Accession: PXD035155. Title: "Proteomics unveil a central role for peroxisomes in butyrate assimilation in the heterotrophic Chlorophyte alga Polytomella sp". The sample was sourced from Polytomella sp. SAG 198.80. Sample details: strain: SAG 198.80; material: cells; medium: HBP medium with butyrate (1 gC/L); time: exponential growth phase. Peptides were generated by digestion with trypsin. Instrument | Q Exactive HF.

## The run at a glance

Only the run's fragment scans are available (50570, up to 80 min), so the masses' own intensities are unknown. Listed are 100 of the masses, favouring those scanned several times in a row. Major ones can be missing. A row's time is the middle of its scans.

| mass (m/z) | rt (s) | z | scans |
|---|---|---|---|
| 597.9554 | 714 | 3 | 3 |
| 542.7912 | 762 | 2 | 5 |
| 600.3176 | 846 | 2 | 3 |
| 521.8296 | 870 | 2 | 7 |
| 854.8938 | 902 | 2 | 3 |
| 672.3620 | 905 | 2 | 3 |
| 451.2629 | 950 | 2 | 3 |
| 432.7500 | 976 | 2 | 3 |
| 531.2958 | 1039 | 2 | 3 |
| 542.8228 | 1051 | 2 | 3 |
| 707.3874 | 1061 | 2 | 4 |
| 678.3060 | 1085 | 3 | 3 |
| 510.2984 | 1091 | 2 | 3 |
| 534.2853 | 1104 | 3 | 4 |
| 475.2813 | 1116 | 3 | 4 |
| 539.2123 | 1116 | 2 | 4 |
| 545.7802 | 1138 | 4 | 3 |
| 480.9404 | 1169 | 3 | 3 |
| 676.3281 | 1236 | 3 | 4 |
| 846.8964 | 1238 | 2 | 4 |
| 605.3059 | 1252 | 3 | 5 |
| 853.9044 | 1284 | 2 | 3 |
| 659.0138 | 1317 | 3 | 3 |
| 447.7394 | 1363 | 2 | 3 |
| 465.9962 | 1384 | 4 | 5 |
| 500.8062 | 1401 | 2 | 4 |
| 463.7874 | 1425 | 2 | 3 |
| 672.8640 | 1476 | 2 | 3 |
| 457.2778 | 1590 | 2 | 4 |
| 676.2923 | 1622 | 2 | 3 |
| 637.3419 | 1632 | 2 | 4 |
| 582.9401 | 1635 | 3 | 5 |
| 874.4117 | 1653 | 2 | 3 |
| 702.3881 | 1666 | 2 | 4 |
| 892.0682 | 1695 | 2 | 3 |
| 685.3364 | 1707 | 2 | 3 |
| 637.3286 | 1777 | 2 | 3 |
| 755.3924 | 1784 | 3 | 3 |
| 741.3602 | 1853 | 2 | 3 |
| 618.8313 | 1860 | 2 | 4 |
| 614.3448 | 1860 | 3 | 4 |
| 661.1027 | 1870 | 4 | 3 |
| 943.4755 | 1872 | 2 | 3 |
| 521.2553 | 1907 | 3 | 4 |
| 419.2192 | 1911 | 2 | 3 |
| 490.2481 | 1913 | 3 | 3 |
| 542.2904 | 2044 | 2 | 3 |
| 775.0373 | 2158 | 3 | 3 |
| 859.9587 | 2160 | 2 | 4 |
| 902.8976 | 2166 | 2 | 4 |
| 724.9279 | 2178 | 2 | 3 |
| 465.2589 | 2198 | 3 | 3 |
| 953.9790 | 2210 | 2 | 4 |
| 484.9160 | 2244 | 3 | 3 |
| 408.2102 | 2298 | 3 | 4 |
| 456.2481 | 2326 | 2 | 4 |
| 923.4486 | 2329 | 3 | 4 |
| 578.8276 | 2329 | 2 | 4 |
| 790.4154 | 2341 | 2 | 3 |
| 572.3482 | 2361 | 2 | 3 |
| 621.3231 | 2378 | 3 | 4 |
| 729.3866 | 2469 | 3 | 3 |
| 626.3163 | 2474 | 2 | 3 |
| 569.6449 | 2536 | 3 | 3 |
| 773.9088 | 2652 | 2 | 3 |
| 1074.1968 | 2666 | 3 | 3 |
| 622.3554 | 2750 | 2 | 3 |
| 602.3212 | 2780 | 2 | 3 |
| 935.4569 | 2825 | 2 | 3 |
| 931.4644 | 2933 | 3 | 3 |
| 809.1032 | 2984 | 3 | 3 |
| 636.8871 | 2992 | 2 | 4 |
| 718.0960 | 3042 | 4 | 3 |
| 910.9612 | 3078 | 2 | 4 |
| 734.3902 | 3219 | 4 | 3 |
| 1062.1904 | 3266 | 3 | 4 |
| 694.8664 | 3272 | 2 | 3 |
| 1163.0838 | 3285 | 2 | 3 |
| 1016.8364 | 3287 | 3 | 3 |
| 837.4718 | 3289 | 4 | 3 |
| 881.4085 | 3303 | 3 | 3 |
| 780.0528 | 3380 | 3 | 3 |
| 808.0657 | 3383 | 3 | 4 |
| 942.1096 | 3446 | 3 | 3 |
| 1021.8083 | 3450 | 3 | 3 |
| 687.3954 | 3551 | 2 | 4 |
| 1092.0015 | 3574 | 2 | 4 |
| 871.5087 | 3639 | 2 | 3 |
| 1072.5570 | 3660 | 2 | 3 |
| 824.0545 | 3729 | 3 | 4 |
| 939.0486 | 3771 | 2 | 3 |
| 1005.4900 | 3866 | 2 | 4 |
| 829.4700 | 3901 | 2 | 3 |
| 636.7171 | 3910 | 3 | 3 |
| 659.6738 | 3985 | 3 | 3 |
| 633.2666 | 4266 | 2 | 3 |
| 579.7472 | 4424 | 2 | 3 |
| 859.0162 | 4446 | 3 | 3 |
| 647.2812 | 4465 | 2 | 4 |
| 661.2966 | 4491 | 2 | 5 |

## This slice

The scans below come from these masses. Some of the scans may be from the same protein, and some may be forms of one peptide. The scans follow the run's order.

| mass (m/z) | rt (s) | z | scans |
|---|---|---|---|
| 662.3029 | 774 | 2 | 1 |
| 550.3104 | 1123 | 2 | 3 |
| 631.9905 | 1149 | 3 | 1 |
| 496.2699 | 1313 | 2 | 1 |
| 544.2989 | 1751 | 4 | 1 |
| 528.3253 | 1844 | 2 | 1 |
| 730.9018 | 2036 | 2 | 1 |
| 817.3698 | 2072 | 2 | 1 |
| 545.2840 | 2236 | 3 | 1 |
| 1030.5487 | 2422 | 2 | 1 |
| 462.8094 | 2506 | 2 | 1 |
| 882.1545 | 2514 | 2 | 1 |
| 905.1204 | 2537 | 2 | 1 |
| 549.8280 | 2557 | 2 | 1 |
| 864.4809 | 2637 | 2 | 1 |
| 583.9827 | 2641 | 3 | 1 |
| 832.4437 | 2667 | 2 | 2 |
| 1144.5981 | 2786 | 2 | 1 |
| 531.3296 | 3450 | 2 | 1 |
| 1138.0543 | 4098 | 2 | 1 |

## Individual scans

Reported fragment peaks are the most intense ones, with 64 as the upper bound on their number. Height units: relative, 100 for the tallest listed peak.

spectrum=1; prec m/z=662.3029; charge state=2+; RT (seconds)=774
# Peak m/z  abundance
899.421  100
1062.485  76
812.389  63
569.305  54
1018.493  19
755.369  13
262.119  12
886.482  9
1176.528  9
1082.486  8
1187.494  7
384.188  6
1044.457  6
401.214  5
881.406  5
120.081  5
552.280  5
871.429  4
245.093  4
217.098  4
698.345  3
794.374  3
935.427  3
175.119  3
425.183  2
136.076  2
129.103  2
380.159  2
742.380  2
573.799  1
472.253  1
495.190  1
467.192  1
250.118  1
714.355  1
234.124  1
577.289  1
Annotation: 175.119 y1, 401.214 y3, 472.253 y4, 569.305 y5, 698.345 y6, 755.369 y7, 812.389 y8, 899.421 y9, 1062.485 y10, 1176.528 y11, 262.119 b2, 425.183 b3, 384.188 y3-NH3, 552.280 y5-NH3, 794.374 y8-H2O, 881.406 y9-H2O, 245.093 b2-NH3, 495.190 b4-NH3, 234.124 a2, 120.081 immonium F, 136.076 immonium Y
Candidate: FNYSGGEPAPER
Confidence: secure
Protein: Phosphoglucomutase (A6XGS3, Polytomella parva)

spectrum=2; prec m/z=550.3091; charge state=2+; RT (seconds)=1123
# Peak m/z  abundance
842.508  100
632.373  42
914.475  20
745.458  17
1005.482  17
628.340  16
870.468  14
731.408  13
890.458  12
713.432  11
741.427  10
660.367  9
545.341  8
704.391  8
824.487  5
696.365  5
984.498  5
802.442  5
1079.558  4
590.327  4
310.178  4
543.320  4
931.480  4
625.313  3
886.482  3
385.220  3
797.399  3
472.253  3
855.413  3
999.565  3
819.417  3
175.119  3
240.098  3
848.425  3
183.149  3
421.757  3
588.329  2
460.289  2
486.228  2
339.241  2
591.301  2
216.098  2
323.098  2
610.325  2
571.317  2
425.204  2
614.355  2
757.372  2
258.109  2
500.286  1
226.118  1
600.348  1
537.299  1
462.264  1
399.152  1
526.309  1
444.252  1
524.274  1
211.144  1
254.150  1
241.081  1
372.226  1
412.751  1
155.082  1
Annotation: 175.119 y1, 545.341 y5, 632.373 y6, 745.458 y7, 842.508 y8, 421.757 y8++, 258.109 b2, 412.751 y8-H2O++, 240.098 b2-H2O, 241.081 b2-NH3, 183.149 int(PL-CO), 211.144 int(PL), 226.118 int(QP)
Candidate: EQPLSGTVLR
Confidence: secure
Protein: 20 kDa chaperonin, chloroplastic (PPAR00522_LOCUS6160, A0A7S0UWH3, Polytomella parva)

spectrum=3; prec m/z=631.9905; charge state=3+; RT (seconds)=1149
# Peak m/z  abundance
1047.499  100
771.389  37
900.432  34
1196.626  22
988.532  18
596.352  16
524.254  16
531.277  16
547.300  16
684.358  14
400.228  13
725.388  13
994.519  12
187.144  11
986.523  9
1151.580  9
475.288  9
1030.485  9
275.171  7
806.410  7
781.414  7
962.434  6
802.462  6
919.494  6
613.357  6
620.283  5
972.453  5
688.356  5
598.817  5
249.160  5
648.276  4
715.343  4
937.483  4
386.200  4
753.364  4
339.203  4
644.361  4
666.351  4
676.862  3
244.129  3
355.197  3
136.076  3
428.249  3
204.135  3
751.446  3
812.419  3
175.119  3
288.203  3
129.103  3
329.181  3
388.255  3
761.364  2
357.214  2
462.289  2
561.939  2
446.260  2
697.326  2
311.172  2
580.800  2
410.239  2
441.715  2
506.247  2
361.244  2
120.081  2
Annotation: 531.277 y5, 644.361 y6, 781.414 y7, 1196.626 y12, 598.817 y12++, 676.862 y14++, 725.388 y15++, 900.432 b9, 129.103 y1-H2O, 919.494 y9-H2O, 355.197 int(TPGV)
Candidate: VDETPGVTTGGVHLPESAK
Confidence: probable
Protein: 20 kDa chaperonin, chloroplastic (PPAR00522_LOCUS6160, A0A7S0UWH3, Polytomella parva)

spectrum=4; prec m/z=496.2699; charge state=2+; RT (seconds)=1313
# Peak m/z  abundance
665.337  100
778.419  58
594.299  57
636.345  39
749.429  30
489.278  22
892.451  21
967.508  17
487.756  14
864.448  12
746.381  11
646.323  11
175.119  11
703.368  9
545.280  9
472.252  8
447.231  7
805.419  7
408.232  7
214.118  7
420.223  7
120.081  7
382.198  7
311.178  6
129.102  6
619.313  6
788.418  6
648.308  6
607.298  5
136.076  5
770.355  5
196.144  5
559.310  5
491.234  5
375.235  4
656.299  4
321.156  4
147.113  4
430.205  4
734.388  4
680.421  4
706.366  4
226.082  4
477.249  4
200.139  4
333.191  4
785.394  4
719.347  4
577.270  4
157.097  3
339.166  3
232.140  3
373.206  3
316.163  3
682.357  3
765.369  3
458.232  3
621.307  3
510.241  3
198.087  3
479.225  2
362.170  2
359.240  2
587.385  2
Annotation: 175.119 y1, 232.140 y2, 333.191 y3, 447.231 y4, 594.299 y5, 665.337 y6, 778.419 y7, 214.118 b3, 316.163 y3-NH3, 430.205 y4-NH3, 577.270 y5-NH3, 648.308 y6-NH3, 487.756 p-NH3++, 129.102 int(GV-CO), 157.097 int(GV), 120.081 immonium F
Candidate: GGVLAFNTGR
Confidence: secure
Protein: Sucrose phosphatase-like domain-containing protein (PPAR00522_LOCUS18702, A0A7S0YPN1, Polytomella parva)
Likely interfering peptide: QDLFNTVR/2 at m/z 496.76, with 375.235 y3, 489.278 y4, 636.345 y5, 749.429 y6

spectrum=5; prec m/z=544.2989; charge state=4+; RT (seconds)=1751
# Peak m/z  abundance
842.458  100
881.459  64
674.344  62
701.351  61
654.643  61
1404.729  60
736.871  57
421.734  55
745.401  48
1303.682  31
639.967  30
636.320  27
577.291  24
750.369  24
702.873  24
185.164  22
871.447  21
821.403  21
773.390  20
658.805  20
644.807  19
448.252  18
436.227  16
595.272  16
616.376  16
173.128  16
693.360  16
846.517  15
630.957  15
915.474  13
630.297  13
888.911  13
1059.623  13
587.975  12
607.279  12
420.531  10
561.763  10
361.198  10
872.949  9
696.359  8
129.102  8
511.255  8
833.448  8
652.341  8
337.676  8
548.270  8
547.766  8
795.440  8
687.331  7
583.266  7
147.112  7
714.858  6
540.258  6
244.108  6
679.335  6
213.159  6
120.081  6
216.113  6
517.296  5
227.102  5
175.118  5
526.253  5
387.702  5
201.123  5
Annotation: 147.112 y1, 846.517 y7, 1059.623 y9, 1303.682 y11, 652.341 y11++, 1404.729 y12, 702.873 y12++, 795.440 y14++, 881.459 y16++, 587.975 y16+++, 213.159 b2, 129.102 y1-H2O, 872.949 y16-NH3++, 185.164 a2, 120.081 immonium F
Candidate: VISIGDGKTEDNVIRPFSVK
Confidence: probable
Protein: 20 kDa chaperonin, chloroplastic (PPAR00522_LOCUS6160, A0A7S0UWH3, Polytomella parva)

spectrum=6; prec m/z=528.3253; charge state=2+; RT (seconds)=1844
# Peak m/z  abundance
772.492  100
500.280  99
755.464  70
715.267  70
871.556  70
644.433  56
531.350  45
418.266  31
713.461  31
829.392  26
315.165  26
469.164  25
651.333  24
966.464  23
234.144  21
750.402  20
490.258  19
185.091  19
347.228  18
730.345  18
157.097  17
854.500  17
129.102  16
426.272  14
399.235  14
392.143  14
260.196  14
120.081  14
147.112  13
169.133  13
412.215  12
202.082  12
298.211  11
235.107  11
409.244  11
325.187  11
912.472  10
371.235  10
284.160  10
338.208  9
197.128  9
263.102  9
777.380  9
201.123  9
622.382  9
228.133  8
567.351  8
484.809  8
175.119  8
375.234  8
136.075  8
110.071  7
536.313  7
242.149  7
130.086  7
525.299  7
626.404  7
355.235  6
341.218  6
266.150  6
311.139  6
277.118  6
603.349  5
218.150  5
Annotation: 147.112 y1, 234.144 y2, 347.228 y3, 418.266 y4, 531.350 y5, 644.433 y6, 772.492 y7, 871.556 y8, 484.809 y9++, 185.091 b2, 284.160 b3, 412.215 b4, 525.299 b5, 129.102 y1-H2O, 130.086 y1-NH3, 755.464 y7-NH3, 266.150 b3-H2O, 157.097 a2, 169.133 int(PV-CO), 197.128 int(PV), 201.123 int(LS), 228.133 int(VQ), 242.149 int(QI), 298.211 int(ILA), 325.187 int(PVQ), 341.218 int(VQI), 355.235 int(QIL), 426.272 int(QILA)
Candidate: SPVQILALSK
Confidence: secure
Protein: serine C-palmitoyltransferase (PPAR00522_LOCUS22142, A0A7S0VX77, Polytomella parva)

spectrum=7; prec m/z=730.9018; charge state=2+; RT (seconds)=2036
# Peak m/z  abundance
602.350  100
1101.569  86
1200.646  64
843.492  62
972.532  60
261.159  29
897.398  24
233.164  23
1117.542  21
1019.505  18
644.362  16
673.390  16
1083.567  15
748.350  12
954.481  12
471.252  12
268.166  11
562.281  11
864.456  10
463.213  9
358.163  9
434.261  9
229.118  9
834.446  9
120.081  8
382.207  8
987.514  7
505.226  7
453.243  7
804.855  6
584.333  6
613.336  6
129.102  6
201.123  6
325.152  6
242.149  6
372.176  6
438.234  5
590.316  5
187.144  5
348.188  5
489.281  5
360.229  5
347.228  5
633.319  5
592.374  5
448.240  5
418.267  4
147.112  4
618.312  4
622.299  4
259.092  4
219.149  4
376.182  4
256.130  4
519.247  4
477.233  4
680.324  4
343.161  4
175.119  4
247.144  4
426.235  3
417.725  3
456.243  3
Annotation: 147.112 y1, 347.228 y3, 434.261 y4, 602.350 y6, 673.390 y7, 843.492 y9, 972.532 y10, 1101.569 y11, 1200.646 y12, 261.159 b2, 360.229 b3, 618.312 b5, 129.102 y1-H2O, 584.333 y6-H2O, 1083.567 y11-H2O, 233.164 a2, 590.316 a5, 201.123 int(SI), 219.149 int(FV-CO), 229.118 int(VE), 242.149 int(LGA), 247.144 int(FV), 256.130 int(PAS), 259.092 int(EE), 343.161 int(PASS), 358.163 int(VEE), 372.176 int(EEL), 456.243 int(PASSI), 505.226 int(FVEE), 120.081 immonium F
Candidate: IFVEELGAPASSIK
Confidence: secure
Protein: Phosphoglucomutase (A6XGS3, Polytomella parva)

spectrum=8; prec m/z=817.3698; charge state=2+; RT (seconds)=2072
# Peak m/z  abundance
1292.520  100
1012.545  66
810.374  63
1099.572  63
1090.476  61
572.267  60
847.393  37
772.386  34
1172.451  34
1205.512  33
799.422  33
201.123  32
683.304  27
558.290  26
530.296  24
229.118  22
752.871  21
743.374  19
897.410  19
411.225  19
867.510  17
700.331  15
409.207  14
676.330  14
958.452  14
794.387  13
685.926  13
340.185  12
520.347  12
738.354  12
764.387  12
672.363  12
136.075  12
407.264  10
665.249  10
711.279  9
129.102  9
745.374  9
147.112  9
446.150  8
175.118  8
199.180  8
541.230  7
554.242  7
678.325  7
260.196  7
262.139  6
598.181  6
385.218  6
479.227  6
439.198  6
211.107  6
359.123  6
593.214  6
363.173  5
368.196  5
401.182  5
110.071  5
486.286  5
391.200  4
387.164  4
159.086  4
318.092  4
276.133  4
Annotation: 147.112 y1, 262.139 y2, 409.207 y3, 572.267 y4, 700.331 y5, 847.393 y6, 1090.476 y8, 1205.512 y9, 1292.520 y10, 229.118 b2, 129.102 y1-H2O, 391.200 y3-H2O, 683.304 y5-NH3, 479.227 y7-H2O++, 211.107 b2-H2O, 411.225 b4-H2O, 201.123 a2, 318.092 int(SDD), 439.198 int(FQY), 446.150 int(SDDQ), 136.075 immonium Y
Candidate: EVLSDDQFQYFDK
Confidence: secure
Protein: GED domain-containing protein (PPAR00522_LOCUS9764, A0A7S0UVU4, Polytomella parva)

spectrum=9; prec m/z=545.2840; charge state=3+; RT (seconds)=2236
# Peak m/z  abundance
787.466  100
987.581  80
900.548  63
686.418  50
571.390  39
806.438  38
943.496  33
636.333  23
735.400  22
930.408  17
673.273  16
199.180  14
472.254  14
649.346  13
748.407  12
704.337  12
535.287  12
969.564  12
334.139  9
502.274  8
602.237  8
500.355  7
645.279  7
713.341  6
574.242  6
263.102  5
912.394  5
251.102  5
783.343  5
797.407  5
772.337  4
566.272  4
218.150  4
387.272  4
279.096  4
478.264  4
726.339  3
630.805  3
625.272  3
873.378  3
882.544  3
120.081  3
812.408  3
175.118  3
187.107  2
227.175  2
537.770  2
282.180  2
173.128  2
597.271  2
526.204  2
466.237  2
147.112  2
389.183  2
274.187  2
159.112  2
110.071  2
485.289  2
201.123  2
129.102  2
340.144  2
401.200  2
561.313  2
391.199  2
Annotation: 147.112 y1, 218.150 y2, 478.264 y4, 535.287 y5, 636.333 y6, 735.400 y7, 806.438 y8, 943.496 y9, 472.254 y9++, 537.770 y10++, 630.805 y12++, 704.337 y13++, 227.175 b2, 129.102 y1-H2O, 201.123 y2-NH3, 199.180 a2, 334.139 int(FDA), 340.144 int(AMH), 389.183 int(GPYA), 110.071 immonium H, 120.081 immonium F
Candidate: LIFDAMHAVTGPYAK
Confidence: secure
Protein: Phosphoglucomutase (A6XGS3, Polytomella parva)

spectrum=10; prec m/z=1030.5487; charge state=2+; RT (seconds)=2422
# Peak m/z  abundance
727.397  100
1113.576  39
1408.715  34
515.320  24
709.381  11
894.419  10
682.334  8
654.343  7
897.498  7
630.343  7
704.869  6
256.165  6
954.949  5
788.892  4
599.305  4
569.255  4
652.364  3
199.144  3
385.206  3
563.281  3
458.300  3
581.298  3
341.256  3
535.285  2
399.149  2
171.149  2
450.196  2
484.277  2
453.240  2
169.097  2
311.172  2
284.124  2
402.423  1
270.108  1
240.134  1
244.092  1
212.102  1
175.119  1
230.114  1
Annotation: 458.300 y4, 515.320 y5, 630.343 y6, 727.397 y7, 897.498 y9, 1408.715 y14, 704.869 y14++, 199.144 b2, 256.165 b3, 484.277 b5, 652.364 b7, 709.381 y7-H2O, 171.149 a2, 169.097 int(PA), 270.108 int(PGD), 284.124 int(DPA), 385.206 int(VGID), 399.149 int(PGDE), 569.255 int(PGDELG)
Candidate: VVGIDPAPGDELGIPN(+0.98)GPTIK
Confidence: probable
Protein: Large ribosomal subunit protein bL21m (PPAR00522_LOCUS7026, A0A7S0USA9, Polytomella parva)

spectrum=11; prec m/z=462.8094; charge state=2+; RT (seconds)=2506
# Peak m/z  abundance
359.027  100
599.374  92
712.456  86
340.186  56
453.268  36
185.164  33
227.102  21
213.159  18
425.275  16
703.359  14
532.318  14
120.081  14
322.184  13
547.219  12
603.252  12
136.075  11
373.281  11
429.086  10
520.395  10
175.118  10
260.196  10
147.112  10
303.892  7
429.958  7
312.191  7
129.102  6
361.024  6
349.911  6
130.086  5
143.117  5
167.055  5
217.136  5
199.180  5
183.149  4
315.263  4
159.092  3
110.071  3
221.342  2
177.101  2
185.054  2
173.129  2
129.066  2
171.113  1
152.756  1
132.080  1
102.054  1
Annotation: 147.112 y1, 260.196 y2, 373.281 y3, 599.374 y5, 712.456 y6, 213.159 b2, 129.102 y1-H2O, 130.086 y1-NH3, 185.164 a2, 340.186 int(LPE), 453.268 int(LPEI), 102.054 immonium E
Candidate: LVLPEILK
Confidence: secure
Protein: TOG domain-containing protein (PPAR00522_LOCUS4148, A0A7S0US41, Polytomella parva)

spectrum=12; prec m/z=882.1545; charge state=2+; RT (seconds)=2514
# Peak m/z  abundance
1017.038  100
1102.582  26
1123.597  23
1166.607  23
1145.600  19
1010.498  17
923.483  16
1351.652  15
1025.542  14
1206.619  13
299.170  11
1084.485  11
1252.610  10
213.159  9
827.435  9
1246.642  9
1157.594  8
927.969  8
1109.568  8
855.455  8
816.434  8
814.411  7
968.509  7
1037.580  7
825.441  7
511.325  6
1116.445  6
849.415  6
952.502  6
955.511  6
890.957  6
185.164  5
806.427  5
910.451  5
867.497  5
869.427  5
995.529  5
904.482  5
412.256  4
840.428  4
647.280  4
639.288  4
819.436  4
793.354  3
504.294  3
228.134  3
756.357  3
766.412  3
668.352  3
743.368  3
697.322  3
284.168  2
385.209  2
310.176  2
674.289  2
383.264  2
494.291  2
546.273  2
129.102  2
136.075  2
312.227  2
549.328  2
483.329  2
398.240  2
Annotation: -
Candidate: none found

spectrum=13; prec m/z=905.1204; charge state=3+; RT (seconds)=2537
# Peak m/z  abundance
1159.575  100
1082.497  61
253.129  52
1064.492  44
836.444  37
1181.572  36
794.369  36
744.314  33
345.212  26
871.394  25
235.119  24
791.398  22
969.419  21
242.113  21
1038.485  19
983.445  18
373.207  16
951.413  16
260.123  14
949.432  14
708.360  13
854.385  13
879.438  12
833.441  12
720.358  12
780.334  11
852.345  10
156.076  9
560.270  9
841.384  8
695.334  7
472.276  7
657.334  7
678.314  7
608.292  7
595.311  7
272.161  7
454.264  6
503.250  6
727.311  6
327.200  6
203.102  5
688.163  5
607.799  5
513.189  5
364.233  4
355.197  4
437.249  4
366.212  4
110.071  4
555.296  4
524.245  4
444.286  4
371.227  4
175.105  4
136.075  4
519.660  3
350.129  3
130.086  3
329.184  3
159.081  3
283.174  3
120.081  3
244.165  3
Annotation: -
Candidate: not identified

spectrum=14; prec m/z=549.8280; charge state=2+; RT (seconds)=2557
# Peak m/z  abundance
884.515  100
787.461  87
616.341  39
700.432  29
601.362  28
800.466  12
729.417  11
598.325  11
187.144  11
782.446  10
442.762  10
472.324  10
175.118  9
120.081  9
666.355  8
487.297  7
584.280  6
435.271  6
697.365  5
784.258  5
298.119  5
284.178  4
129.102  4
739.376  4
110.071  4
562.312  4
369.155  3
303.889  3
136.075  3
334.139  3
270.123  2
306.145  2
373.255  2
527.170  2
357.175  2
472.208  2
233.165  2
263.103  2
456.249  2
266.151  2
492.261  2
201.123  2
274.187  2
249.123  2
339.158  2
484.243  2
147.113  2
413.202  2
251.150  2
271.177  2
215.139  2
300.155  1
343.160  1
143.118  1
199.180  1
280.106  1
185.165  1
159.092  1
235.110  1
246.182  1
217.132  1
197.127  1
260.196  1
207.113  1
Annotation: 175.118 y1, 472.324 y4, 601.362 y5, 700.432 y6, 787.461 y7, 884.515 y8, 442.762 y8++, 215.139 b2, 271.177 y2-NH3, 197.127 b2-H2O, 187.144 a2, 300.155 int(VEA), 413.202 int(PSVE)
Candidate: TLPSVEALLR
Confidence: secure
Protein: Sucrose phosphatase-like domain-containing protein (PPAR00522_LOCUS18702, A0A7S0YPN1, Polytomella parva)

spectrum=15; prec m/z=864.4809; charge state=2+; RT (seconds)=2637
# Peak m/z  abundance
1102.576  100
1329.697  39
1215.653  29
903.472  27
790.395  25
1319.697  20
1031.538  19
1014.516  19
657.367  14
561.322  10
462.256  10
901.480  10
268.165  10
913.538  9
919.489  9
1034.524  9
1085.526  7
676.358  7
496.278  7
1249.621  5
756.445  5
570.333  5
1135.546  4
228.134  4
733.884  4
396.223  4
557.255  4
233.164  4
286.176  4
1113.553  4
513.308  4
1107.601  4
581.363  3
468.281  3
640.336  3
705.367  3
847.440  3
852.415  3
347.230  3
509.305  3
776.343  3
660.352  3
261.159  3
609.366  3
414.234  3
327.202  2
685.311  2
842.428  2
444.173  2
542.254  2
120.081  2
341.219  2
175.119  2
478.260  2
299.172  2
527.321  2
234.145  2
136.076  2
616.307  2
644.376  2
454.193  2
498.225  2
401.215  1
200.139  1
Annotation: 234.145 y2, 347.230 y3, 462.256 y4, 561.322 y5, 676.358 y6, 790.395 y7, 903.472 y8, 1031.538 y9, 1102.576 y10, 1215.653 y11, 1329.697 y12, 286.176 b3, 513.308 b5, 1014.516 y9-NH3, 268.165 b3-H2O, 496.278 b5-NH3, 609.366 b6-NH3, 200.139 int(LN-CO), 228.134 int(LN), 299.172 int(NIA), 327.202 int(VLN), 341.219 int(LNI), 414.234 int(SVLN), 444.173 int(NDVD)
Candidate: VSVLNIAQINDVDLSK
Confidence: secure
Protein: Phosphoglucomutase (A6XGS3, Polytomella parva)

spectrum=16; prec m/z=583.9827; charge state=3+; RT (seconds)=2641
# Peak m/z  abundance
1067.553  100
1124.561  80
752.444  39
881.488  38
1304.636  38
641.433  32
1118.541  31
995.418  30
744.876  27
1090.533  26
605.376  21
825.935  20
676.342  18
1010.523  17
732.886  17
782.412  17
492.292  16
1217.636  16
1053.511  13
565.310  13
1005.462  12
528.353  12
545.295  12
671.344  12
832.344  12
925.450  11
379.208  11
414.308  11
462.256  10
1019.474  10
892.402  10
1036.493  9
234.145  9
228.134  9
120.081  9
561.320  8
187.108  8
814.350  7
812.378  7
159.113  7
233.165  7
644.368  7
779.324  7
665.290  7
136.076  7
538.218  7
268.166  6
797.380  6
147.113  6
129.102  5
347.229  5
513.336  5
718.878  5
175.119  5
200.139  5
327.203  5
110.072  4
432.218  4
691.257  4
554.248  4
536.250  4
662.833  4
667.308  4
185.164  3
Relative to scan 15, this peptide measures about 21.98 Da heavier. Shared peaks include that scan's y2, y3, y4 and y5. Moved by the same mass: that scan's y7 to 812.378, y8 to 925.450, y9 to 1053.511, y10 to 1124.561.
Annotation: 147.113 y1, 234.145 y2, 347.229 y3, 462.256 y4, 561.320 y5, 812.378 y7, 925.450 y8, 1053.511 y9, 1124.561 y10, 676.342 y12++, 732.886 y13++, 782.412 y14++, 825.935 y15++, 187.108 b2, 129.102 y1-H2O, 1036.493 y9-NH3, 268.166 b3-H2O, 159.113 a2, 327.203 int(VLN)
Candidate: VSVLNIAQINDVDLSK plus a sodium ion in place of a proton (+21.982 Da), site not determined
Confidence: probable
Protein: Phosphoglucomutase (A6XGS3, Polytomella parva)

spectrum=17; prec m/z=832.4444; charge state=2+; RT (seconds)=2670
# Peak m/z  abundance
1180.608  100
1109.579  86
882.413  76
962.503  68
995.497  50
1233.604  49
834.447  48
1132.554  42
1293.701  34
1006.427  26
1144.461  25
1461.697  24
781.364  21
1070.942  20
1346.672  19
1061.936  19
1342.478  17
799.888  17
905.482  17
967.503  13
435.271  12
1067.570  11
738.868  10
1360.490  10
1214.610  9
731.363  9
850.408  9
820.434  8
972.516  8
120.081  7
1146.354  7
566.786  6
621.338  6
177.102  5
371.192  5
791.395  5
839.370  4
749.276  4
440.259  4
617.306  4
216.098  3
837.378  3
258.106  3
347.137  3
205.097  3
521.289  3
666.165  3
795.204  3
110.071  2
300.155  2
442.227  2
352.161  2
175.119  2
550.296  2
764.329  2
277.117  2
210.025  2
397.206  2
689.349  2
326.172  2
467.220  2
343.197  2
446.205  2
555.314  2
Annotation: 175.119 y1, 834.447 y8, 905.482 y9, 962.503 y10, 1109.579 y11, 1180.608 y12, 1293.701 y13, 258.106 b3, 371.192 b4, 555.314 b6, 343.197 a4, 300.155 int(GEL), 120.081 immonium F
Candidate: AGELLAFGAPTYGALGR
Confidence: secure
Protein: RCC1-like domain-containing protein (PPAR00522_LOCUS16651, A0A7S0VH72, Polytomella parva)

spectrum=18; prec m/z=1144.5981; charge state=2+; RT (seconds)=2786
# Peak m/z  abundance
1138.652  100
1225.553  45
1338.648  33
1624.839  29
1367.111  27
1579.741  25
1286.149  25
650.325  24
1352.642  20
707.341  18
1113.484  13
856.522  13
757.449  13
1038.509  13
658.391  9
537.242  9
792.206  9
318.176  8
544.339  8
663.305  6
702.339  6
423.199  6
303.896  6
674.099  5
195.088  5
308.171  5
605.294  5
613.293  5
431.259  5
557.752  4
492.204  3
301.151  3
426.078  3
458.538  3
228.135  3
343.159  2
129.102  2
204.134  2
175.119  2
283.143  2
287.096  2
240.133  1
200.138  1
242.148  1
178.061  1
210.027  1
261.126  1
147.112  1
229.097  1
Annotation: -
Candidate: none found

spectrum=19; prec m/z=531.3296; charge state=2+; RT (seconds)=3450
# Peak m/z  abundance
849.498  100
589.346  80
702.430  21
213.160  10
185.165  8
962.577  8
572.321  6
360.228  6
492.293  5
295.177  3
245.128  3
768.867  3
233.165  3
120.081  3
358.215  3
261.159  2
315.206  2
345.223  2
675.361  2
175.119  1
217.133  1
Annotation: 175.119 y1, 345.223 y3, 849.498 y8, 962.577 y9, 213.160 b2, 185.165 a2, 120.081 immonium F
Candidate: VLTFAGKAVR
Confidence: outside chance
Runners-up: VLFTAGKAVR - outside chance
The peaks leave doubt about the order of one residue pair.
Protein: Uncharacterized protein (PPAR00522_LOCUS16220, A0A7S0V8D8, Polytomella parva), if the peptide is right

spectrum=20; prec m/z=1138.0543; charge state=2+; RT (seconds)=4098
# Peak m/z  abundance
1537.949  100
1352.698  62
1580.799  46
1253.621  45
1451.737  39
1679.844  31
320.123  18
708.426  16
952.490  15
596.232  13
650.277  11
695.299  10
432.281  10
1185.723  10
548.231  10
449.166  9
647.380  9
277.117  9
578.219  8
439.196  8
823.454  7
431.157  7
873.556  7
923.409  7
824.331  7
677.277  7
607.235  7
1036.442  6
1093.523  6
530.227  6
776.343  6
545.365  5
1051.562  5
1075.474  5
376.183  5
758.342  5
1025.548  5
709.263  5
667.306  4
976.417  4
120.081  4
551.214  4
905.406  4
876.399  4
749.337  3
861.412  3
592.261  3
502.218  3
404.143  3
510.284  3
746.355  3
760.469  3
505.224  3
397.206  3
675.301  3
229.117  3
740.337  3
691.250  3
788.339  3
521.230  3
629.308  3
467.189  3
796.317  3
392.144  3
Annotation: 432.281 y4, 545.365 y5, 708.426 y6, 823.454 y7, 952.490 y8, 1051.562 y9, 1253.621 y11, 1352.698 y12, 1451.737 y13, 1580.799 y14, 1679.844 y15, 320.123 b3, 467.189 b4, 596.232 b5, 695.299 b6, 824.331 b7, 923.409 b8, 578.219 b5-H2O, 905.406 b8-H2O, 439.196 a4, 667.306 a6, 229.117 int(EV), 277.117 int(FE), 376.183 int(FEV), 392.144 int(DFE), 449.166 int(GDFE), 505.224 int(FEVE), 120.081 immonium F
Candidate: FGDFEVEVVDSVEDYLATLK
Confidence: secure
Protein: Phosphoglucomutase (A6XGS3, Polytomella parva)

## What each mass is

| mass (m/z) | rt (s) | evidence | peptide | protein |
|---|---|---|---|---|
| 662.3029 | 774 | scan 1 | FNYSGGEPAPER | Phosphoglucomutase (A6XGS3) |
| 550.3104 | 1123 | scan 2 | EQPLSGTVLR | 20 kDa chaperonin, chloroplastic (A0A7S0UWH3) |
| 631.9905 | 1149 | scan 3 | VDETPGVTTGGVHLPESAK | 20 kDa chaperonin, chloroplastic (A0A7S0UWH3) |
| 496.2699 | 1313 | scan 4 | GGVLAFNTGR | Sucrose phosphatase-like domain-containing protein (A0A7S0YPN1) |
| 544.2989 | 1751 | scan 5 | VISIGDGKTEDNVIRPFSVK | 20 kDa chaperonin, chloroplastic (A0A7S0UWH3) |
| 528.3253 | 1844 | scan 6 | SPVQILALSK | serine C-palmitoyltransferase (A0A7S0VX77) |
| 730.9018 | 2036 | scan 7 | IFVEELGAPASSIK | Phosphoglucomutase (A6XGS3) |
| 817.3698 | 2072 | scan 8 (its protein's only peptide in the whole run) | EVLSDDQFQYFDK | GED domain-containing protein (A0A7S0UVU4) (rests on one peptide) |
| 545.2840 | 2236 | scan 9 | LIFDAMHAVTGPYAK | Phosphoglucomutase (A6XGS3) |
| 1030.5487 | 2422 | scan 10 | VVGIDPAPGDELGIPN(+0.98)GPTIK | Large ribosomal subunit protein bL21m (A0A7S0USA9) |
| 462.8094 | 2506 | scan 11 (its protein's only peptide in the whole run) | LVLPEILK | TOG domain-containing protein (A0A7S0US41) (rests on one peptide) |
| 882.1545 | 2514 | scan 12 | unknown | - |
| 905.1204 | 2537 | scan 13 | unknown | - |
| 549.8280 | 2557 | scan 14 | TLPSVEALLR | Sucrose phosphatase-like domain-containing protein (A0A7S0YPN1) |
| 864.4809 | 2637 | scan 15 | VSVLNIAQINDVDLSK | Phosphoglucomutase (A6XGS3) |
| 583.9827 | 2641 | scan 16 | VSVLNIAQINDVDLSK + a sodium ion in place of a proton (+21.982 Da) (site open) | Phosphoglucomutase (A6XGS3) |
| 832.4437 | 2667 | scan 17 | AGELLAFGAPTYGALGR | RCC1-like domain-containing protein (A0A7S0VH72) |
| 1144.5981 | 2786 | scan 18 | unknown | - |
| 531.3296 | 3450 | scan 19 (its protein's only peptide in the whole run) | VLTFAGKAVR (only a guess) | Uncharacterized protein (A0A7S0V8D8), if the peptide is right (rests on one peptide) |
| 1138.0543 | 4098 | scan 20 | FGDFEVEVVDSVEDYLATLK | Phosphoglucomutase (A6XGS3) |

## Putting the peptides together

- Scans 1, 7, 9, 15, 16 and 20: 5 peptides of Phosphoglucomutase (A6XGS3, Polytomella parva). These scans cover residues 22-33, 45-60, 66-85, 104-118 and 120-133 of its 167 residues.
- Scans 2, 3 and 5: 3 peptides of 20 kDa chaperonin, chloroplastic (PPAR00522_LOCUS6160, A0A7S0UWH3, Polytomella parva). These scans cover residues 72-91 and 151-179 of its 234 residues.
- Scans 4 and 14: 2 peptides of Sucrose phosphatase-like domain-containing protein (PPAR00522_LOCUS18702, A0A7S0YPN1, Polytomella parva). These scans cover residues 289-308 of its 534 residues.